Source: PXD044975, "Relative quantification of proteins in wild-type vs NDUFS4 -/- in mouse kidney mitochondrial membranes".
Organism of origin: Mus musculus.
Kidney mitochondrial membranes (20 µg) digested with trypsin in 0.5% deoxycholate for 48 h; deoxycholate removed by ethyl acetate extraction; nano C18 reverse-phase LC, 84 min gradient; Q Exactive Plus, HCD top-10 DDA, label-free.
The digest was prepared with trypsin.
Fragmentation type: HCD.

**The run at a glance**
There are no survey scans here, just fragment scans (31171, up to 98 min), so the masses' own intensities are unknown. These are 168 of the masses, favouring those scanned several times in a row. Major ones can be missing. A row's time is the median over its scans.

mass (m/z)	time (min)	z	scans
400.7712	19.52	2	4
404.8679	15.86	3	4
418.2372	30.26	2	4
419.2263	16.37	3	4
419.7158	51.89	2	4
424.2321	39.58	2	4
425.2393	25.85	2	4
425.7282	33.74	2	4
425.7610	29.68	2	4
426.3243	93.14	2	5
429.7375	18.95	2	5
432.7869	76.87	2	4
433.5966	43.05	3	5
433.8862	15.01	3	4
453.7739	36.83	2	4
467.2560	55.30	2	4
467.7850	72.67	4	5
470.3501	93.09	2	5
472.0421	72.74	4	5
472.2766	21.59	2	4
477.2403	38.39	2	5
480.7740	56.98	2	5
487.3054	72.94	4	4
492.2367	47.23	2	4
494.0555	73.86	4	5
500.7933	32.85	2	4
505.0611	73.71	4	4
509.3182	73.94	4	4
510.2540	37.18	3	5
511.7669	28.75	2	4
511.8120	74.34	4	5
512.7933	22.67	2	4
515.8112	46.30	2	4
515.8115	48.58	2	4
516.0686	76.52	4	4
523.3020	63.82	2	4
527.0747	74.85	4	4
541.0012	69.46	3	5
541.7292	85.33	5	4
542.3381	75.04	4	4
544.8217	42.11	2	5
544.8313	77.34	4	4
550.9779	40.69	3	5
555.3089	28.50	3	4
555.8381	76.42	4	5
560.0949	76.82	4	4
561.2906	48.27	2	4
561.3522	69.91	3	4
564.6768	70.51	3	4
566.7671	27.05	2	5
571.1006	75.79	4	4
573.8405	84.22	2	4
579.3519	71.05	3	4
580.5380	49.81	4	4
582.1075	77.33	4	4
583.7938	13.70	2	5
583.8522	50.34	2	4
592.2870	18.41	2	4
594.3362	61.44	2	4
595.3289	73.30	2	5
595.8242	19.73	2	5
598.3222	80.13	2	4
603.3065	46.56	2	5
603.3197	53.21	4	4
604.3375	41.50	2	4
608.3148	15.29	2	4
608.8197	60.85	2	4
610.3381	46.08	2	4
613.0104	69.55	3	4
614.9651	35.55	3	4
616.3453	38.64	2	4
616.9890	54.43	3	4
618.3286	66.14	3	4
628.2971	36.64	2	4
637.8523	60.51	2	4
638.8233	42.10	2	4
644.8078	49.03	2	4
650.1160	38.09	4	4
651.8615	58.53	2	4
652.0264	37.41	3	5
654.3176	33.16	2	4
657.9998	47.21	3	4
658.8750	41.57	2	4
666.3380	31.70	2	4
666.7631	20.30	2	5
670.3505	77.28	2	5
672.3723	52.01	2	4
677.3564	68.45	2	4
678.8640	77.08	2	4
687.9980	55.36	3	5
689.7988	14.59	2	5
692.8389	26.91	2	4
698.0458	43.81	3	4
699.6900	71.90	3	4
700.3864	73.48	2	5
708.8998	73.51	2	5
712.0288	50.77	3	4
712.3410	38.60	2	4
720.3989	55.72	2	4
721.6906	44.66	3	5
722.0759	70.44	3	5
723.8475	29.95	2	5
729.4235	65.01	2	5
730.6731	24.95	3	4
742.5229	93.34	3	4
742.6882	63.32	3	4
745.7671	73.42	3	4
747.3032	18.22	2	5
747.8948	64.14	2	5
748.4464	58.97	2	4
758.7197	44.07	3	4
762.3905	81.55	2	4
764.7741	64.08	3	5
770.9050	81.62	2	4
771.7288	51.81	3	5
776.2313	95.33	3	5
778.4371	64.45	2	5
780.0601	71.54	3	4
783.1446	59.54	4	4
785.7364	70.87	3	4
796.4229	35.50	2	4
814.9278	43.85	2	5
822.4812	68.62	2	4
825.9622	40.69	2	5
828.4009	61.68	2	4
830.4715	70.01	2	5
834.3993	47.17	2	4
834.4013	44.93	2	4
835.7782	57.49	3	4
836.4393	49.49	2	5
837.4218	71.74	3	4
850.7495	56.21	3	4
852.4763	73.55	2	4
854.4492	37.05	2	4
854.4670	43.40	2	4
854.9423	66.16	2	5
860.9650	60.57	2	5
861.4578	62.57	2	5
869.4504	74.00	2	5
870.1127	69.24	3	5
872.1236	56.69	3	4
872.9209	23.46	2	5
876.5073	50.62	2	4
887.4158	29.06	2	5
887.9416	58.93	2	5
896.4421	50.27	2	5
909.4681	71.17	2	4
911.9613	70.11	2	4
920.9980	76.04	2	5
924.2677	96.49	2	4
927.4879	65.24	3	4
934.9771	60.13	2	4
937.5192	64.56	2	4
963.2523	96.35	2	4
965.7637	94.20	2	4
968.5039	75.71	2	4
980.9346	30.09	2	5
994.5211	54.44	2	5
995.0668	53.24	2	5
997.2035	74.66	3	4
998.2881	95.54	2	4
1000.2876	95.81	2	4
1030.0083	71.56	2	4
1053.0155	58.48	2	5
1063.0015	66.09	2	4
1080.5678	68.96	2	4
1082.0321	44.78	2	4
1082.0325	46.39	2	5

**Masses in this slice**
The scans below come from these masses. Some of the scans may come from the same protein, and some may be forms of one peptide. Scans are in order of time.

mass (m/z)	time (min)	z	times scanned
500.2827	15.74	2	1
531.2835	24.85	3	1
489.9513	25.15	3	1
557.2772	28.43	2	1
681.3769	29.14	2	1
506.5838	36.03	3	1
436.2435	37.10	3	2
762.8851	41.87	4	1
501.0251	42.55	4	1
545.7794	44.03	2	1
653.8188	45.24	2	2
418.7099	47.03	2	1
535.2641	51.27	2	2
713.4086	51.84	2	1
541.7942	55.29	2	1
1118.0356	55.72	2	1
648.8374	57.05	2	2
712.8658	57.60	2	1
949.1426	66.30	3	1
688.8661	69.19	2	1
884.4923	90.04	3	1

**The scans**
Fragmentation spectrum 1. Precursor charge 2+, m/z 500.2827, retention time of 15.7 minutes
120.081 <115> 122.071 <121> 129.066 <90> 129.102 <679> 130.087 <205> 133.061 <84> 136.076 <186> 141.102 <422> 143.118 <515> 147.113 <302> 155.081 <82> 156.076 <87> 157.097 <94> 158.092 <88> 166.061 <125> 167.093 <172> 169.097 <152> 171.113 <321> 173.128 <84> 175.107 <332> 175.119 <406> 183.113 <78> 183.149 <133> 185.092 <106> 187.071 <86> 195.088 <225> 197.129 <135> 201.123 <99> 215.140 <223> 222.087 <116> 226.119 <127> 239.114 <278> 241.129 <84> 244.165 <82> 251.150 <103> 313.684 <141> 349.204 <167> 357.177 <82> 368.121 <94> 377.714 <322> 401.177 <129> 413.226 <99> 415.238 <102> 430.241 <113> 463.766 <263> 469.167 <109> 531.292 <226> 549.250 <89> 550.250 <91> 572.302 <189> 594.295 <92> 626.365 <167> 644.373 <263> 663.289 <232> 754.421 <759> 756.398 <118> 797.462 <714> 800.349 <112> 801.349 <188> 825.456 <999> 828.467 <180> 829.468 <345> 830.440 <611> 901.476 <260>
Likeliest peptide: TRPTVAAGAVG, 0.55
Fragment annotation: 157.097 y2-H2O; 175.107 y2; 241.129 b2-NH3; 313.684 b6++; 349.204 b7++; 377.714 b8++; 626.365 b6; 754.421 b8; 797.462 a9; 825.456 b9

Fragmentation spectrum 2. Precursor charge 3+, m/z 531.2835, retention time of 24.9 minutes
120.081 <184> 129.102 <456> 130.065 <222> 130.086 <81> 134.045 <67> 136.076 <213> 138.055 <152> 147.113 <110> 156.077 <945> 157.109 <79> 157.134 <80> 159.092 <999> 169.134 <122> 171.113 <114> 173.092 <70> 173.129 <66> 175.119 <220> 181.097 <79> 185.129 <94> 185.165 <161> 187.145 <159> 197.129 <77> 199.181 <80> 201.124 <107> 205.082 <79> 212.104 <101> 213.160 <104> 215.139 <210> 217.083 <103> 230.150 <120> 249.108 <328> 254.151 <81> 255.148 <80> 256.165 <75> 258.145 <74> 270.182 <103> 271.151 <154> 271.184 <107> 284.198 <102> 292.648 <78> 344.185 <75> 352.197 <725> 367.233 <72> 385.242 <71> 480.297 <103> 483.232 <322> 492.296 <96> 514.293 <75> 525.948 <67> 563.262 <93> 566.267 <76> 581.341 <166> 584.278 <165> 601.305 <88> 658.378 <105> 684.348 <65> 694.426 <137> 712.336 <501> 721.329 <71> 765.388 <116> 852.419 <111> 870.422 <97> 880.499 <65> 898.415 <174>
Likeliest peptide: RNPDTQWITKPVH, 0.99
Fragment annotation: 156.077 y1; 159.092 imm W; 169.134 internal PV-CO; 187.145 internal IT-CO; 197.129 internal PV; 212.104 internal NP; 215.139 internal IT; 217.083 internal DT; 230.150 internal TK; 255.148 y2; 271.151 b2; 292.648 b5++; 352.197 y3; 480.297 y4; 483.232 b4; 566.267 b5-H2O; 581.341 y5; 584.278 b5; 694.426 y6; 712.336 b6; 870.422 a7; 880.499 y7; 898.415 b7

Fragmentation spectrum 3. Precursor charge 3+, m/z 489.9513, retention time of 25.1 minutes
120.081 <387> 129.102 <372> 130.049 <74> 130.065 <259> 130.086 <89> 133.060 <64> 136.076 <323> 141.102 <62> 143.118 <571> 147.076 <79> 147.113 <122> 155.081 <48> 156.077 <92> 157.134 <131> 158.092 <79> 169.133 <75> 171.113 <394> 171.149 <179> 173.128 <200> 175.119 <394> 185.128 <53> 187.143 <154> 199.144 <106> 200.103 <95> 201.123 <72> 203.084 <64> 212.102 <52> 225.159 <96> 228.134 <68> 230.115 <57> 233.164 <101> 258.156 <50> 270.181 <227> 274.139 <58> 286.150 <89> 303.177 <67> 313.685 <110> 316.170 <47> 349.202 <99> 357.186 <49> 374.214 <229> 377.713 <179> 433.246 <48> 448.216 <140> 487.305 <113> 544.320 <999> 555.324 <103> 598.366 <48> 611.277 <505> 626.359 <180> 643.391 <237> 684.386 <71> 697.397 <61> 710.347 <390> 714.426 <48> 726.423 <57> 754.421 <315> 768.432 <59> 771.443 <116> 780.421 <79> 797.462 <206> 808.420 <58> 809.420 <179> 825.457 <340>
Likeliest peptide: TRPTVAAGAVGLAQR, 0.99
Fragment annotation: 158.092 y1-NH3; 175.119 y1; 200.103 internal AAG; 228.134 internal GAV; 258.156 b2; 286.150 y2-NH3; 303.177 y2; 313.685 b6++; 349.202 b7++; 357.186 y3-NH3; 374.214 y3; 377.713 b8++; 487.305 y4; 544.320 y5; 555.324 b5; 598.366 a6; 626.359 b6; 643.391 y6; 697.397 b7; 714.426 y7; 726.423 a8; 754.421 b8; 771.443 y8; 797.462 a9; 808.420 b9-NH3; 825.457 b9
Likely interfering peptide: GIVVYTGDR, charge 2, m/z 490.26; its peaks: 171.113 b2; 270.181 b3; 448.216 y4; 611.277 y5; 710.347 y6

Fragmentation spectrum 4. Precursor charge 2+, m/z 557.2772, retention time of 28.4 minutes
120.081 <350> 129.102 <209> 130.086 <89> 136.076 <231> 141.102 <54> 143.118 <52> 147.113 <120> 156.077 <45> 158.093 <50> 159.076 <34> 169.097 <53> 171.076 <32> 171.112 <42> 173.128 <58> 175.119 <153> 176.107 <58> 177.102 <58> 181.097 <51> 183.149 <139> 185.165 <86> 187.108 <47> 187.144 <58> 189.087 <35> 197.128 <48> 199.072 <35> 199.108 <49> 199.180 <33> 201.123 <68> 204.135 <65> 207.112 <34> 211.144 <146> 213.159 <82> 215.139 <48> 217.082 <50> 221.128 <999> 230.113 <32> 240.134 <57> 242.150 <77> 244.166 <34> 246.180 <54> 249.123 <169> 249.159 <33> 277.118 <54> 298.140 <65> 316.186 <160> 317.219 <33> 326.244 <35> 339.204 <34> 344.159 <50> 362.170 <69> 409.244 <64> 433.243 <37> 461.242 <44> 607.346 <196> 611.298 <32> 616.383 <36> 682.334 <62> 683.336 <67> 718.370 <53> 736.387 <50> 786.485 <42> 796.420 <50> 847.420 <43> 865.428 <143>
Likeliest peptide: TFEEPTYVK, 0.99
Fragment annotation: 120.081 imm F; 129.102 y1-H2O; 130.086 y1-NH3; 136.076 imm Y; 147.113 y1; 171.112 internal PT-CO; 181.097 internal PT-H2O; 199.108 internal PT; 221.128 a2; 246.180 y2; 249.123 b2; 277.118 internal FE; 344.159 internal PTY-H2O; 362.170 internal PTY; 409.244 y3; 461.242 internal PTYV; 607.346 y5; 718.370 y6-H2O; 736.387 y6; 847.420 y7-H2O; 865.428 y7

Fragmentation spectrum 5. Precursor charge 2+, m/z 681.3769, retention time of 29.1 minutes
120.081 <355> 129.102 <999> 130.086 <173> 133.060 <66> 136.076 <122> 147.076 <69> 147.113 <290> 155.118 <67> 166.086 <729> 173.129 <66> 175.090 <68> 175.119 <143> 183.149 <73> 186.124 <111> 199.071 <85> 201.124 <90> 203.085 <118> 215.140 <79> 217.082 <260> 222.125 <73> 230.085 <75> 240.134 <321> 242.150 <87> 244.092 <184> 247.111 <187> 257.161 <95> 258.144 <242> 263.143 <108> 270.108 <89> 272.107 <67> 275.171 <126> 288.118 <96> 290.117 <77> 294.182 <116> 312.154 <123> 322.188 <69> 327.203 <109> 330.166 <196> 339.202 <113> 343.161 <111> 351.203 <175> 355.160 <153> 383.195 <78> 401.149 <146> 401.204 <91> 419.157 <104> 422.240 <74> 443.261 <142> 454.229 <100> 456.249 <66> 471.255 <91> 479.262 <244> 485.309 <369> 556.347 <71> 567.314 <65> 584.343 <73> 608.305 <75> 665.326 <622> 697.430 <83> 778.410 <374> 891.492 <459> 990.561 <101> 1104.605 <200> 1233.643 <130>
Likeliest peptide: KENVLIGEGAGFK, 0.99
Fragment annotation: 120.081 imm F; 129.102 y1-H2O; 130.086 y1-NH3; 147.113 y1; 240.134 b2-H2O; 244.092 internal EN; 258.144 b2; 294.182 y2; 327.203 internal NVL; 343.161 internal ENV; 351.203 y3; 355.160 b3-NH3; 422.240 y4; 443.261 a4; 454.229 b4-NH3; 456.249 internal ENVL; 471.255 b4; 479.262 y5; 556.347 a5; 567.314 b5-NH3; 584.343 b5; 608.305 y6; 665.326 y7; 697.430 b6; 778.410 y8; 891.492 y9; 990.561 y10; 1104.605 y11; 1233.643 y12

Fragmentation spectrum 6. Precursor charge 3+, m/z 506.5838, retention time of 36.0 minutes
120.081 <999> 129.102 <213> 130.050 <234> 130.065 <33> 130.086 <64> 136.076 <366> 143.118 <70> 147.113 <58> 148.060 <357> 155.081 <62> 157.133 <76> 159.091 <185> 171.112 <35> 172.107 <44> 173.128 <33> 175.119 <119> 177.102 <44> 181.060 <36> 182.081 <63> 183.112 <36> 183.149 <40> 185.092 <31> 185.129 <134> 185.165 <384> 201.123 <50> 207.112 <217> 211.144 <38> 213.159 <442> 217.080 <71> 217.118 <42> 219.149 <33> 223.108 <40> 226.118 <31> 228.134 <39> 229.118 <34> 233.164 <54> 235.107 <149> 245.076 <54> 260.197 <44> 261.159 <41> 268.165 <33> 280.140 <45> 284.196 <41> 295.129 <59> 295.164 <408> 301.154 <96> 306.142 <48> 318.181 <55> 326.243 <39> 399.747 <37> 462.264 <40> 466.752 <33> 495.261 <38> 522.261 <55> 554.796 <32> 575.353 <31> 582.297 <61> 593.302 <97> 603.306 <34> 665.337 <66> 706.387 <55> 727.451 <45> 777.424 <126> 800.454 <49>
Likeliest peptide: AAHKQEPGLGFSFE, 0.75
Fragment annotation: 120.081 imm F; 130.050 y1-H2O; 148.060 y1; 228.134 internal GLG; 268.165 internal PGL; 280.140 b3; 295.129 y2; 318.181 internal LGF; 466.752 b9++; 495.261 b10++; 603.306 b12-H2O++; 665.337 b6

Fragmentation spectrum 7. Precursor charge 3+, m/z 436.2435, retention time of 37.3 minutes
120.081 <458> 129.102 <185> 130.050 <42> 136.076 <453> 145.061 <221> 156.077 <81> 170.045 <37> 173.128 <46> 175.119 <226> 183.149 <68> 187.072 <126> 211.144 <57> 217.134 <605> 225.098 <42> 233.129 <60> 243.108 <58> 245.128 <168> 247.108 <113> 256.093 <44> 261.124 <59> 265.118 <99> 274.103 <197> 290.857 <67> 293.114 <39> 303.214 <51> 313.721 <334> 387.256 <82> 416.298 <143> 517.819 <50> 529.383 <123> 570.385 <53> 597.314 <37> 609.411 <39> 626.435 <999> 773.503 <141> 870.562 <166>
Likeliest peptide: SGEYPFPLIKR, 0.99
Fragment annotation: 120.081 imm F; 136.076 imm Y; 145.061 b2; 175.119 y1; 183.149 internal PL-CO; 187.072 internal GE; 211.144 internal PL; 217.134 internal PF-CO; 233.129 internal YP-CO; 245.128 internal PF; 256.093 b3-H2O; 261.124 internal YP; 265.118 internal EY-CO; 274.103 b3; 293.114 internal EY; 303.214 y2; 313.721 y5++; 387.256 y6++; 416.298 y3; 529.383 y4; 609.411 y5-NH3; 626.435 y5; 773.503 y6; 870.562 y7

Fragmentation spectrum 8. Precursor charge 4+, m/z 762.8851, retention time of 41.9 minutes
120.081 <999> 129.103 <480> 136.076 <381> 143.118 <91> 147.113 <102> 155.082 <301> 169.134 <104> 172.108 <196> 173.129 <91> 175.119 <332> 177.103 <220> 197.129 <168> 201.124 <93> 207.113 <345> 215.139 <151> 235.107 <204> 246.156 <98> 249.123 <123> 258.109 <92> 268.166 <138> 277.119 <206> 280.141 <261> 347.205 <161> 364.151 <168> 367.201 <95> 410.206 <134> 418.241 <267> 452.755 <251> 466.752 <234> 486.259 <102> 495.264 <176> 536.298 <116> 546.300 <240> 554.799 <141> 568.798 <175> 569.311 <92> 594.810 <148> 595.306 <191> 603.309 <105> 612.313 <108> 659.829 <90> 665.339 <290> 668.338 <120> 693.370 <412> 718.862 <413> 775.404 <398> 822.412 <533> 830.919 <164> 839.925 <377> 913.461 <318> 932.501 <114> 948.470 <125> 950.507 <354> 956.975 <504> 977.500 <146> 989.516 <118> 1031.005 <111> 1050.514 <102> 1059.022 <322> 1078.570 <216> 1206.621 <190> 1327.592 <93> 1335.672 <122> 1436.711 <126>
Likeliest peptide: AAHKQEPGLGFSFELTEQQKEFQATAR, 0.99
Fragment annotation: 120.081 imm F; 155.082 internal PG; 175.119 y1; 197.129 internal LT-H2O; 207.113 internal FS-CO; 215.139 internal LT; 235.107 internal FS; 246.156 y2; 249.123 internal FE-CO; 258.109 internal QE; 268.166 internal PGL; 277.119 internal FE; 280.141 b3; 347.205 y3; 364.151 internal SFE; 410.206 b8++; 418.241 y4; 466.752 b9++; 486.259 b10-H2O++; 495.264 b10++; 536.298 b5; 546.300 y5; 568.798 b11++; 594.810 y10-H2O++; 595.306 y10-NH3++; 603.309 b12-H2O++; 612.313 b12++; 659.829 y11-NH3++; 665.339 b6; 668.338 y11++; 693.370 y6; 718.862 y12++; 775.404 y13++; 822.412 y7; 830.919 y14-H2O++; 839.925 y14++; 913.461 y15++; 932.501 b9; 948.470 y16-NH3++; 950.507 y8; 956.975 y16++; 989.516 b10; 1050.514 y18-NH3++; 1059.022 y18++; 1078.570 y9; 1206.621 y10; 1335.672 y11; 1436.711 y12

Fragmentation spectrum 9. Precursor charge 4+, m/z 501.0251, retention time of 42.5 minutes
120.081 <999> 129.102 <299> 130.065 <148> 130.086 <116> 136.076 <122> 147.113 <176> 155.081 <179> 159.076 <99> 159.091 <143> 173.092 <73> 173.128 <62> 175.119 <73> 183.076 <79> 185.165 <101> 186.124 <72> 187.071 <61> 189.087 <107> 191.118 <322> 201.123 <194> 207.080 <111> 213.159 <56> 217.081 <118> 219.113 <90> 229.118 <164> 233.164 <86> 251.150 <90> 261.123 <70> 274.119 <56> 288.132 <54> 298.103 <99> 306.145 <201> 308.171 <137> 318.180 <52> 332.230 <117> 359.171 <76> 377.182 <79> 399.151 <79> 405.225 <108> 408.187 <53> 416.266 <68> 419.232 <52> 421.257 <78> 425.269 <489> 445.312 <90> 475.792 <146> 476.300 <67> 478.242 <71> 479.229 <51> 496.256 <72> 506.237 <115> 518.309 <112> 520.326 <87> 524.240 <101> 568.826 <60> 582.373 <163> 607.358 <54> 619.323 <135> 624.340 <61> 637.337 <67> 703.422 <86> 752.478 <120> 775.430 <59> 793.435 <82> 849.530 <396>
Likeliest peptide: AFTGFIVEADTPGIHIGKK, 0.99
Fragment annotation: 120.081 imm F; 129.102 y1-H2O; 130.086 y1-NH3; 147.113 y1; 155.081 internal PG; 159.076 internal TG; 185.165 internal IV-CO; 186.124 internal GK; 187.071 internal AD; 189.087 internal DT-CO; 191.118 a2; 201.123 internal VE-CO; 213.159 internal IV; 217.081 internal DT; 219.113 b2; 229.118 internal VE; 251.150 internal IH; 288.132 internal FTG-H2O; 306.145 internal FTG; 308.171 internal GIH; 318.180 internal GFI; 332.230 y3; 359.171 b4-H2O; 377.182 b4; 405.225 internal PGIH; 419.232 internal TGFI; 421.257 internal GIHI; 425.269 y8++; 445.312 y4; 475.792 y9++; 506.237 b5-H2O; 518.309 internal PGIHI; 568.826 y11++; 582.373 y5; 619.323 b6-H2O; 624.340 y12-H2O++; 637.337 b6; 752.478 y7; 849.530 y8

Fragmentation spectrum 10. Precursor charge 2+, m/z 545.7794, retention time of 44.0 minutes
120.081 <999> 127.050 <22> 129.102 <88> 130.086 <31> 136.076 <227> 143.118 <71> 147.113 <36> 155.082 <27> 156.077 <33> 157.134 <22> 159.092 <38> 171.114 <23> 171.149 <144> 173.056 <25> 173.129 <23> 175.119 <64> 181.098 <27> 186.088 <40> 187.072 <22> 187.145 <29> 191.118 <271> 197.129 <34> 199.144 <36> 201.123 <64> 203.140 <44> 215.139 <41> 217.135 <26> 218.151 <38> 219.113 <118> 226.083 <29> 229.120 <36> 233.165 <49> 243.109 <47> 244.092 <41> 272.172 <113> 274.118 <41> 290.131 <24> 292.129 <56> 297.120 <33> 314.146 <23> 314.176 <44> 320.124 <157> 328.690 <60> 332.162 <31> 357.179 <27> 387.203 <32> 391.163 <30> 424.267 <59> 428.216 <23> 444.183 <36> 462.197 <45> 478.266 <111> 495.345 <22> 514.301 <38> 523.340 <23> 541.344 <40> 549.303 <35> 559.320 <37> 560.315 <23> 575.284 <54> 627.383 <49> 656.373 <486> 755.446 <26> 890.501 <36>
Likeliest peptide: AFAGDIANQLA, 0.55
Fragment annotation: 120.081 imm F; 191.118 a2; 203.140 y2; 219.113 b2; 244.092 internal AGD; 314.146 internal ANQ; 314.176 y3-NH3; 357.179 internal AGDI; 391.163 internal FAGD; 428.216 y4-NH3; 444.183 b5-H2O; 462.197 b5; 575.284 b6

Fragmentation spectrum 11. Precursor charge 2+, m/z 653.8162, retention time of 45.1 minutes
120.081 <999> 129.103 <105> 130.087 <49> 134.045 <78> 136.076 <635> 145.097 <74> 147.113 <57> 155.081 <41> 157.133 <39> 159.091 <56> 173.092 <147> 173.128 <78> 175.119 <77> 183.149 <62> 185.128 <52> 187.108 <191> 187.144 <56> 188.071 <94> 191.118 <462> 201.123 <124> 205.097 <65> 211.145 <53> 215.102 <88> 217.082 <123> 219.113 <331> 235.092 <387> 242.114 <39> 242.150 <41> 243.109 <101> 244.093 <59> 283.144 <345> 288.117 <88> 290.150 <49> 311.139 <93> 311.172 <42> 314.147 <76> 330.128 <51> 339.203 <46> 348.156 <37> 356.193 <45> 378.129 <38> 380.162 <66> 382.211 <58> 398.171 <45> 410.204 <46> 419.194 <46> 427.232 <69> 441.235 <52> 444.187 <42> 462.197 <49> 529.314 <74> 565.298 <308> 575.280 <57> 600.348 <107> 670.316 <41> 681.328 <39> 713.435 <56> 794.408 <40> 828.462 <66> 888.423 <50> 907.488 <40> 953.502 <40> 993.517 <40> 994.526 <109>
Likeliest peptide: AFAGDIANQLATD, 0.99
Fragment annotation: 120.081 imm F; 134.045 y1; 191.118 a2; 217.082 y2-H2O; 219.113 b2; 235.092 y2; 244.093 internal AGD; 288.117 y3-H2O; 290.150 b3; 314.147 internal ANQ; 356.193 internal NQL; 427.232 internal IANQ; 444.187 b5-H2O; 462.197 b5; 575.280 b6; 888.423 b9

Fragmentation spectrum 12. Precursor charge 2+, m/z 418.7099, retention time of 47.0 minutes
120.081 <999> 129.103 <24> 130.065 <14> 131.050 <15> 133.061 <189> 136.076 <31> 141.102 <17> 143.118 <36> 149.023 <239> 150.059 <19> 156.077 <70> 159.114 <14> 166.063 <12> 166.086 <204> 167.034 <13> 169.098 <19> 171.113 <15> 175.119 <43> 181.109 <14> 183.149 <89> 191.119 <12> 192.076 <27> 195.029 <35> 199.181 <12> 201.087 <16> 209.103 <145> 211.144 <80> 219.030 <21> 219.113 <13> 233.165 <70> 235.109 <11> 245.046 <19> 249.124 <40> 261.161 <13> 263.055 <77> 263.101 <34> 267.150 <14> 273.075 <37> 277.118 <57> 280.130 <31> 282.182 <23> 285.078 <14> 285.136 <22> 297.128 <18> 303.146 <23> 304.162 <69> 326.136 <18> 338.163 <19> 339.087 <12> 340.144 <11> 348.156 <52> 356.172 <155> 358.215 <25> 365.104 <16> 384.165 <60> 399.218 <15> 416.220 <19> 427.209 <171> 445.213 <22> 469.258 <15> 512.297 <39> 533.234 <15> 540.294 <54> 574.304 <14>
Likeliest peptide: AHFAIMF, 0.90
Fragment annotation: 120.081 imm F; 166.086 y1; 181.109 a2; 191.119 internal FA-CO; 209.103 b2; 219.113 internal FA; 285.136 internal HF; 297.128 y2; 338.163 b3-H2O; 356.172 b3; 427.209 b4; 469.258 internal HFAI; 512.297 a5; 540.294 b5

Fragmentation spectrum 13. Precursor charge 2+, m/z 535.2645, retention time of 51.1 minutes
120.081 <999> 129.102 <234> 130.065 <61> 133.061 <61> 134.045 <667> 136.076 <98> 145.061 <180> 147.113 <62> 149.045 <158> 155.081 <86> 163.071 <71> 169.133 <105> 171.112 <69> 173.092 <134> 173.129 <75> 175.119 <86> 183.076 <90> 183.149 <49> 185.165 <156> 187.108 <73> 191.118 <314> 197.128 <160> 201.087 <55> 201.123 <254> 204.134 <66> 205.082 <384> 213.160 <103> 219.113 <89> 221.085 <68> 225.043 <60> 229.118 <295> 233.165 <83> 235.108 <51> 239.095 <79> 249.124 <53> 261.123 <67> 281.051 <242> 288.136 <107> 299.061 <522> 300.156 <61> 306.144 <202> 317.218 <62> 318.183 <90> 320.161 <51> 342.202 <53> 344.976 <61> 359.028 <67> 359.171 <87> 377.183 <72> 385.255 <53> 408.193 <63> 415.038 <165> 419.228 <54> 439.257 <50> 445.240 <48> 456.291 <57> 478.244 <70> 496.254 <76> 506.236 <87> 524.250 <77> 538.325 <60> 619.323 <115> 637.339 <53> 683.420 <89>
Against scan 9, the neutral mass is about 931.56 Da lighter. Shared peaks include that scan's b2, b4 and b6.
Likeliest peptide: AFTGFIVEAD, 0.99
Fragment annotation: 120.081 imm F; 134.045 y1; 191.118 a2; 205.082 y2; 219.113 b2; 288.136 internal FTG-H2O; 300.156 internal VEA; 306.144 internal FTG; 318.183 internal GFI; 320.161 b3; 342.202 internal IVE; 359.171 b4-H2O; 377.183 b4; 419.228 internal TGFI; 496.254 a5; 506.236 b5-H2O; 524.250 b5; 619.323 b6-H2O; 637.339 b6

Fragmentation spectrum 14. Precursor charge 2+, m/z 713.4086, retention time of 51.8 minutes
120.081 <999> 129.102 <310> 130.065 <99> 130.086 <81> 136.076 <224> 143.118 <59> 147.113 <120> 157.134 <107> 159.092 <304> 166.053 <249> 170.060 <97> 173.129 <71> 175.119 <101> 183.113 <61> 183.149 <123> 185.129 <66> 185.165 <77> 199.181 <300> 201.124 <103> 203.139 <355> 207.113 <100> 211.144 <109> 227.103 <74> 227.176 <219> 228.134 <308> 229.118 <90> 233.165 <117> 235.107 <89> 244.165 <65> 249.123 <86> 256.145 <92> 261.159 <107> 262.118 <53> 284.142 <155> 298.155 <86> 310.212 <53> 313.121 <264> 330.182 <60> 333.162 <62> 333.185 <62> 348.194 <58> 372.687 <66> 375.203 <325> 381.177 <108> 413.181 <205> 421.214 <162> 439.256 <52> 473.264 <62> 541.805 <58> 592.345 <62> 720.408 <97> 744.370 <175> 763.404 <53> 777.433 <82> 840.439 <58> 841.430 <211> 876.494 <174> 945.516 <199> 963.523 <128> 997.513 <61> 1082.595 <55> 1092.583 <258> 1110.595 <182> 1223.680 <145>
Likeliest peptide: LLVEHQGVSFLLA, 0.99
Fragment annotation: 120.081 imm F; 185.129 y2-H2O; 199.181 a2; 203.139 y2; 227.176 b2; 330.182 internal SFL-H2O; 348.194 internal SFL; 473.264 b9-H2O++; 592.345 b5; 720.408 b6; 777.433 b7; 876.494 b8; 945.516 b9-H2O; 963.523 b9; 1082.595 a10; 1092.583 b10-H2O; 1110.595 b10; 1223.680 b11

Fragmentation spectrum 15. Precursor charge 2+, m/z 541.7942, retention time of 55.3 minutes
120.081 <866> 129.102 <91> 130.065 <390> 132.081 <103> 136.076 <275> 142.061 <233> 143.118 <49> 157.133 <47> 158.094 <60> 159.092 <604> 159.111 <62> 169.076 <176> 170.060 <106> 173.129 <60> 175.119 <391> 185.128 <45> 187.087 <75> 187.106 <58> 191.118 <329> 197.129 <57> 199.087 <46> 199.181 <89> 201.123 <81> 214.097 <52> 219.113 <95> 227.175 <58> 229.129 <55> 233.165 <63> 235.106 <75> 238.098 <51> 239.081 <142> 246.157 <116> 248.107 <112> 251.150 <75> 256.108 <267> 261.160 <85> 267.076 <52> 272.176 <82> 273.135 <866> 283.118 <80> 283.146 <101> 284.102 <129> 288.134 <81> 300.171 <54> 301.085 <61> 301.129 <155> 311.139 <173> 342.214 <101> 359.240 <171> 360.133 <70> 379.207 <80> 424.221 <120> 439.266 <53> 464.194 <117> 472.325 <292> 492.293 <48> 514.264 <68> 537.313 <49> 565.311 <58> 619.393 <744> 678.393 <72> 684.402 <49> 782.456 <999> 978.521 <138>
Likeliest peptide: NWYFLLAR, 0.99
Fragment annotation: 120.081 imm F; 136.076 imm Y; 157.133 internal LA-CO; 158.094 y1-NH3; 159.092 imm W; 175.119 y1; 185.128 internal LA; 199.181 internal LL-CO; 227.175 internal LL; 229.129 y2-NH3; 233.165 internal FL-CO; 246.157 y2; 261.160 internal FL; 273.135 a2; 283.118 b2-H2O; 283.146 internal YF-CO; 284.102 b2-NH3; 301.129 b2; 311.139 internal YF; 342.214 y3-NH3; 359.240 y3; 424.221 internal YFL; 464.194 b3; 472.325 y4; 619.393 y5; 782.456 y6

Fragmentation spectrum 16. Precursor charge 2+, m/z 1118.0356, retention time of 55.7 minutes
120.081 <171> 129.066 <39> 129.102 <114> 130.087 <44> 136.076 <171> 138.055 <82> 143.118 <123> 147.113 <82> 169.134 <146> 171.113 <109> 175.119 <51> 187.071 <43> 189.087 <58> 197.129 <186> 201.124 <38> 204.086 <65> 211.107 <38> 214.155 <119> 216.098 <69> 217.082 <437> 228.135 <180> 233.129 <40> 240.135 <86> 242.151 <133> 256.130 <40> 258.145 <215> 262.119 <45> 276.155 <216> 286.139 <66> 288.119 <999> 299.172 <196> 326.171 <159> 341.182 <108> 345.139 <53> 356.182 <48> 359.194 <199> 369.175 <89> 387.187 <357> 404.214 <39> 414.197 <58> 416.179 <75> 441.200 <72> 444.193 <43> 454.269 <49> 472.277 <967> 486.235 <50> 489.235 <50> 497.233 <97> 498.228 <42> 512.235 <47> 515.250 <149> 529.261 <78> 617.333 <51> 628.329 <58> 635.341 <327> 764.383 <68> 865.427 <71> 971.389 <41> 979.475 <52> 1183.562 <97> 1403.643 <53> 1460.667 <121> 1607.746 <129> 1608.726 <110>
Likeliest peptide: TDAVQIFGGYGFNTEYPVEK, 0.99
Fragment annotation: 120.081 imm F; 129.102 y1-H2O; 130.087 y1-NH3; 136.076 imm Y; 143.118 internal AV-CO; 147.113 y1; 169.134 internal PV-CO; 171.113 internal AV; 187.071 internal DA; 189.087 a2; 197.129 internal PV; 214.155 internal QI-CO; 216.098 internal NT; 217.082 b2; 228.135 internal VQ; 242.151 internal QI; 258.145 y2-H2O; 262.119 internal FN; 276.155 y2; 286.139 internal DAV; 288.119 b3; 299.172 internal AVQ; 326.171 internal PVE; 345.139 internal NTE; 359.194 a4; 369.175 b4-H2O; 387.187 b4; 414.197 internal DAVQ; 454.269 y4-H2O; 472.277 y4; 489.235 internal EYPV; 497.233 b5-H2O; 515.250 b5; 617.333 y5-H2O; 628.329 b6; 635.341 y5; 764.383 y6; 865.427 y7; 979.475 y8; 1183.562 y10; 1403.643 y12; 1460.667 y13; 1607.746 y14

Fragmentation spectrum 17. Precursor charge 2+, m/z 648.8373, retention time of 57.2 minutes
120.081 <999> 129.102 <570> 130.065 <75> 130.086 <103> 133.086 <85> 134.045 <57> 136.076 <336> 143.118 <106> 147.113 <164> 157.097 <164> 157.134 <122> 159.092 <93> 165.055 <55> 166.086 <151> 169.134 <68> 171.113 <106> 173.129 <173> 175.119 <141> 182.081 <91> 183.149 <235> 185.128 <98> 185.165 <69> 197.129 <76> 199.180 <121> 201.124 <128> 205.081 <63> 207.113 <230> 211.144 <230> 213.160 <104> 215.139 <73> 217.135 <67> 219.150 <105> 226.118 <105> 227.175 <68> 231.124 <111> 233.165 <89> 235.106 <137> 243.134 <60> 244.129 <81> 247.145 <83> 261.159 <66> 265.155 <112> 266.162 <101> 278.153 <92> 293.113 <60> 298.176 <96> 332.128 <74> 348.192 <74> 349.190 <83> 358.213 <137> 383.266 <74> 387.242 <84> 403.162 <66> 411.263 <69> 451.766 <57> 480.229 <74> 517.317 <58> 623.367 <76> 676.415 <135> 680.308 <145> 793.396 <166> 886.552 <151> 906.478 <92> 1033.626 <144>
Likeliest peptide: GVSFLLAEMAMK, 0.99
Fragment annotation: 120.081 imm F; 129.102 a2; 130.086 y1-NH3; 147.113 y1; 157.097 b2; 226.118 b3-H2O; 244.129 b3; 278.153 y2; 332.128 internal AEM; 348.192 internal SFL; 349.190 y3; 403.162 internal AEMA; 480.229 y4; 680.308 y6; 793.396 y7; 906.478 y8

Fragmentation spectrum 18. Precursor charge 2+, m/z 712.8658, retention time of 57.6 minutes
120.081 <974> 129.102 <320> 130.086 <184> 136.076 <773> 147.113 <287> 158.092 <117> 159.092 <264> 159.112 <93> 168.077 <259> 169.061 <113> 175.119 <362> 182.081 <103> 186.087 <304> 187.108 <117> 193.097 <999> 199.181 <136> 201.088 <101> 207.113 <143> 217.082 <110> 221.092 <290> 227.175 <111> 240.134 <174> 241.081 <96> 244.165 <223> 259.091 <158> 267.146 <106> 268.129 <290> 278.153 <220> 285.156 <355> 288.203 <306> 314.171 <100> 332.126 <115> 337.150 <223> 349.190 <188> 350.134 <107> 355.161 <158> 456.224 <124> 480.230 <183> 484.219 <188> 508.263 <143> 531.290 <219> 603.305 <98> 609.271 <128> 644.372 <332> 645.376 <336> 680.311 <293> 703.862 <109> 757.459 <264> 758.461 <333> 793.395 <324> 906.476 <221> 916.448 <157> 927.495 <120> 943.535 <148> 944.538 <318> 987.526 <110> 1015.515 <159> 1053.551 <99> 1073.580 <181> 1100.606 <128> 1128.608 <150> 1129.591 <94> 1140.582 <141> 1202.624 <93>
Against scan 17, the neutral mass is about 128.06 Da heavier. Shared peaks include that scan's y1, y2, y3, y4, y6, y7 and y8. Moved by the same mass: that scan's b2 to 285.156 (b3 here).
Likeliest peptide: QGVSFLLAEMAMK, 0.99
Fragment annotation: 120.081 imm F; 129.102 y1-H2O; 130.086 y1-NH3; 147.113 y1; 158.092 a2; 168.077 b2-H2O; 169.061 b2-NH3; 186.087 b2; 267.146 b3-H2O; 268.129 b3-NH3; 278.153 y2; 285.156 b3; 314.171 internal LAE; 332.126 internal AEM; 349.190 y3; 355.161 b4-NH3; 480.230 y4; 609.271 y5; 680.311 y6; 703.862 precursor-H2O++; 793.395 y7; 906.476 y8; 927.495 b9-H2O; 1053.551 y9; 1140.582 y10

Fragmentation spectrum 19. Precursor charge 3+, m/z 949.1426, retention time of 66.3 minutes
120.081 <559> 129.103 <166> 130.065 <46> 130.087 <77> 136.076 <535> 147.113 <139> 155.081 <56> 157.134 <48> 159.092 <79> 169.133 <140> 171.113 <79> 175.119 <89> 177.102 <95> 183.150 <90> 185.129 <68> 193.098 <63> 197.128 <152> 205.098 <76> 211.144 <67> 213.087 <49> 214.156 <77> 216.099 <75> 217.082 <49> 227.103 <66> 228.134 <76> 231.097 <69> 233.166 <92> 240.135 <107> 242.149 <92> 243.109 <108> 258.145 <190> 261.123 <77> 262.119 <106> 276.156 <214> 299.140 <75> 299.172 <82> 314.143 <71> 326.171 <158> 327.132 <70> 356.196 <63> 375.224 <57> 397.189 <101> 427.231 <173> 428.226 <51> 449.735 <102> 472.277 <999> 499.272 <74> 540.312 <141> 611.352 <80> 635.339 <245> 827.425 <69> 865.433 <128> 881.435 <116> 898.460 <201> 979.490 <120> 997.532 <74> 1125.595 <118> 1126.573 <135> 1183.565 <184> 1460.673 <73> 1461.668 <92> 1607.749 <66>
Against scan 16, this peptide measures about 610.35 Da heavier. Shared peaks include scan 16's y1, y2, y4, y5, y7, y10, y13 and y14. Moved by the same mass: scan 16's b2 to 827.425 (b8 here), b3 to 898.460 (b9 here), b4 to 997.532 (b10 here), b5 to 1125.595 (b11 here).
Likeliest peptide: IANQLATDAVQIFGGYGFNTEYPVEK, 0.99
Fragment annotation: 120.081 imm F; 129.103 y1-H2O; 130.087 y1-NH3; 136.076 imm Y; 147.113 y1; 157.134 a2; 169.133 internal PV-CO; 171.113 internal AV; 177.102 internal FG-CO; 185.129 b2; 197.128 internal PV; 205.098 internal FG; 213.087 internal TE-H2O; 214.156 internal QL-CO; 216.099 internal NT; 217.082 internal TD; 228.134 internal VQ; 231.097 internal TE; 242.149 internal QL; 243.109 internal NQ; 258.145 y2-H2O; 261.123 internal YP; 262.119 internal FN; 276.156 y2; 299.172 b3; 326.171 internal PVE; 356.196 internal NQL; 375.224 y3; 427.231 b4; 472.277 y4; 540.312 b5; 611.352 b6; 635.339 y5; 827.425 b8; 865.433 y7; 881.435 b9-NH3; 898.460 b9; 997.532 b10; 1125.595 b11; 1183.565 y10; 1460.673 y13; 1461.668 y13 isotope; 1607.749 y14

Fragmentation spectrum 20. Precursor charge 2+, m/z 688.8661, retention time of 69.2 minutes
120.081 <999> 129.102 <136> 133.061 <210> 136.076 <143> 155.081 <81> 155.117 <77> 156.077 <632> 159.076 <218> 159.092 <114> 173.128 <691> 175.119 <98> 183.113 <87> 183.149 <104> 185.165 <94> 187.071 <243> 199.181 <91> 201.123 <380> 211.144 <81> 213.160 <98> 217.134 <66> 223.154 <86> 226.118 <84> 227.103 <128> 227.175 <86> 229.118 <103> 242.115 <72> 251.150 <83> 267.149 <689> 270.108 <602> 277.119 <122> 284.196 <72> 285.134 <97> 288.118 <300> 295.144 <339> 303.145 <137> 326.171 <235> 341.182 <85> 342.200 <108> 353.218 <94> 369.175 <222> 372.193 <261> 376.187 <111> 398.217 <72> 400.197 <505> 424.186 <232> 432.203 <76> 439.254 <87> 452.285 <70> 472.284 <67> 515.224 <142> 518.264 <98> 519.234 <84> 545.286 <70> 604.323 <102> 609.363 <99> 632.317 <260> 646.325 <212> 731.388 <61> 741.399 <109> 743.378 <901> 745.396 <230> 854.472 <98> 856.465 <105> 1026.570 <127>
Likeliest peptide: FFEVILIDPFH, 0.99
Fragment annotation: 120.081 imm F; 156.077 y1; 267.149 a2; 285.134 y2-H2O; 295.144 b2; 303.145 y2; 326.171 internal IDP; 342.200 internal EVI; 376.187 internal FEV; 400.197 y3; 424.186 b3; 439.254 internal LIDP; 515.224 y4; 741.399 y6; 854.472 y7

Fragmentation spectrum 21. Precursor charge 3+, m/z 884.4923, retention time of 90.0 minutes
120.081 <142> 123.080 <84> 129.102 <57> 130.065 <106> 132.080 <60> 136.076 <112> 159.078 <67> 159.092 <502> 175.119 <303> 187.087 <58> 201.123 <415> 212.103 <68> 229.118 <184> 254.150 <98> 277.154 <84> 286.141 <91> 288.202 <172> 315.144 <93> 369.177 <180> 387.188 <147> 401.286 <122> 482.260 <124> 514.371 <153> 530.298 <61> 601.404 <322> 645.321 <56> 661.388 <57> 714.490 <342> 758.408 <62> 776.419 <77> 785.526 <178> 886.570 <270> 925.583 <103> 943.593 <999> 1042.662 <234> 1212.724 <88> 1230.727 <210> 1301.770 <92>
Likeliest peptide: DIGTLYLLFGAWAGMVGTALSILIR, 0.99
Fragment annotation: 120.081 imm F; 136.076 imm Y; 159.078 internal GT; 159.092 imm W; 175.119 y1; 201.123 a2; 229.118 b2; 277.154 internal LY; 286.141 b3; 288.202 y2; 315.144 internal GAW; 369.177 b4-H2O; 387.188 b4; 401.286 y3; 482.260 b5-H2O; 514.371 y4; 601.404 y5; 645.321 b6-H2O; 714.490 y6; 758.408 b7-H2O; 776.419 b7; 785.526 y7; 886.570 y8; 925.583 y9-H2O; 943.593 y9; 1042.662 y10; 1212.724 y12-H2O; 1230.727 y12; 1301.770 y13

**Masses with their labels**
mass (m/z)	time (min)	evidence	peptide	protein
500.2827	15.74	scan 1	TRPTVAAGAVG (uncertain)	Acadm, if the peptide is right
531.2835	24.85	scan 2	RNPDTQWITKPVH	Rpl15
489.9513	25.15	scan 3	TRPTVAAGAVGLAQR	Acadm
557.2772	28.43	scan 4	TFEEPTYVK	Mtco1
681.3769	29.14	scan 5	KENVLIGEGAGFK	Acadm
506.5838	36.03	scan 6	AAHKQEPGLGFSFE (uncertain)	Acadm, if the peptide is right
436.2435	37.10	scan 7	SGEYPFPLIKR	Acadm
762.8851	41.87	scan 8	AAHKQEPGLGFSFELTEQQKEFQATAR	Acadm
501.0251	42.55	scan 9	AFTGFIVEADTPGIHIGKK	Acadm
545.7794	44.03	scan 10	AFAGDIANQLA (uncertain)	Acadm, if the peptide is right
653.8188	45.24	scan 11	AFAGDIANQLATD	Acadm
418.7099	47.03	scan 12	AHFAIMF	Mtco1
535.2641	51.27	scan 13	AFTGFIVEAD	Acadm
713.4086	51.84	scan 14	LLVEHQGVSFLLA	Acadm
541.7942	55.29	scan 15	NWYFLLAR	Acadm
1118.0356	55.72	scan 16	TDAVQIFGGYGFNTEYPVEK	Acadm
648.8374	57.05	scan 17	GVSFLLAEMAMK	Acadm
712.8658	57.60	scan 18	QGVSFLLAEMAMK	Acadm
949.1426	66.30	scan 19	IANQLATDAVQIFGGYGFNTEYPVEK	Acadm
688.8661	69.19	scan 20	FFEVILIDPFH	Rpl15
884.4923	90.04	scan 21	DIGTLYLLFGAWAGMVGTALSILIR	Mtco1

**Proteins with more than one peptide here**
- Scans 2 and 20: 2 peptides of Large ribosomal subunit protein eL15 (Rpl15, Q9CZM2). These scans cover residues 129-139 and 144-156 of its 204 residues.
- Scans 3, 5, 7, 8, 9, 11, 13, 14, 15, 16, 17, 18 and 19: 13 peptides of Medium-chain specific acyl-CoA dehydrogenase, mitochondrial (Acadm, P45952). These scans cover residues 27-53, 70-80, 199-206, 218-236, 259-271, 280-294, 312-329 and 359-389 of its 421 residues. Scans 1, 6 and 10 may belong here too.
- Scans 4, 12 and 21: 3 peptides of Cytochrome c oxidase subunit 1 (Mtco1, P00397). These scans cover residues 14-38, 412-418 and 504-512 of its 514 residues.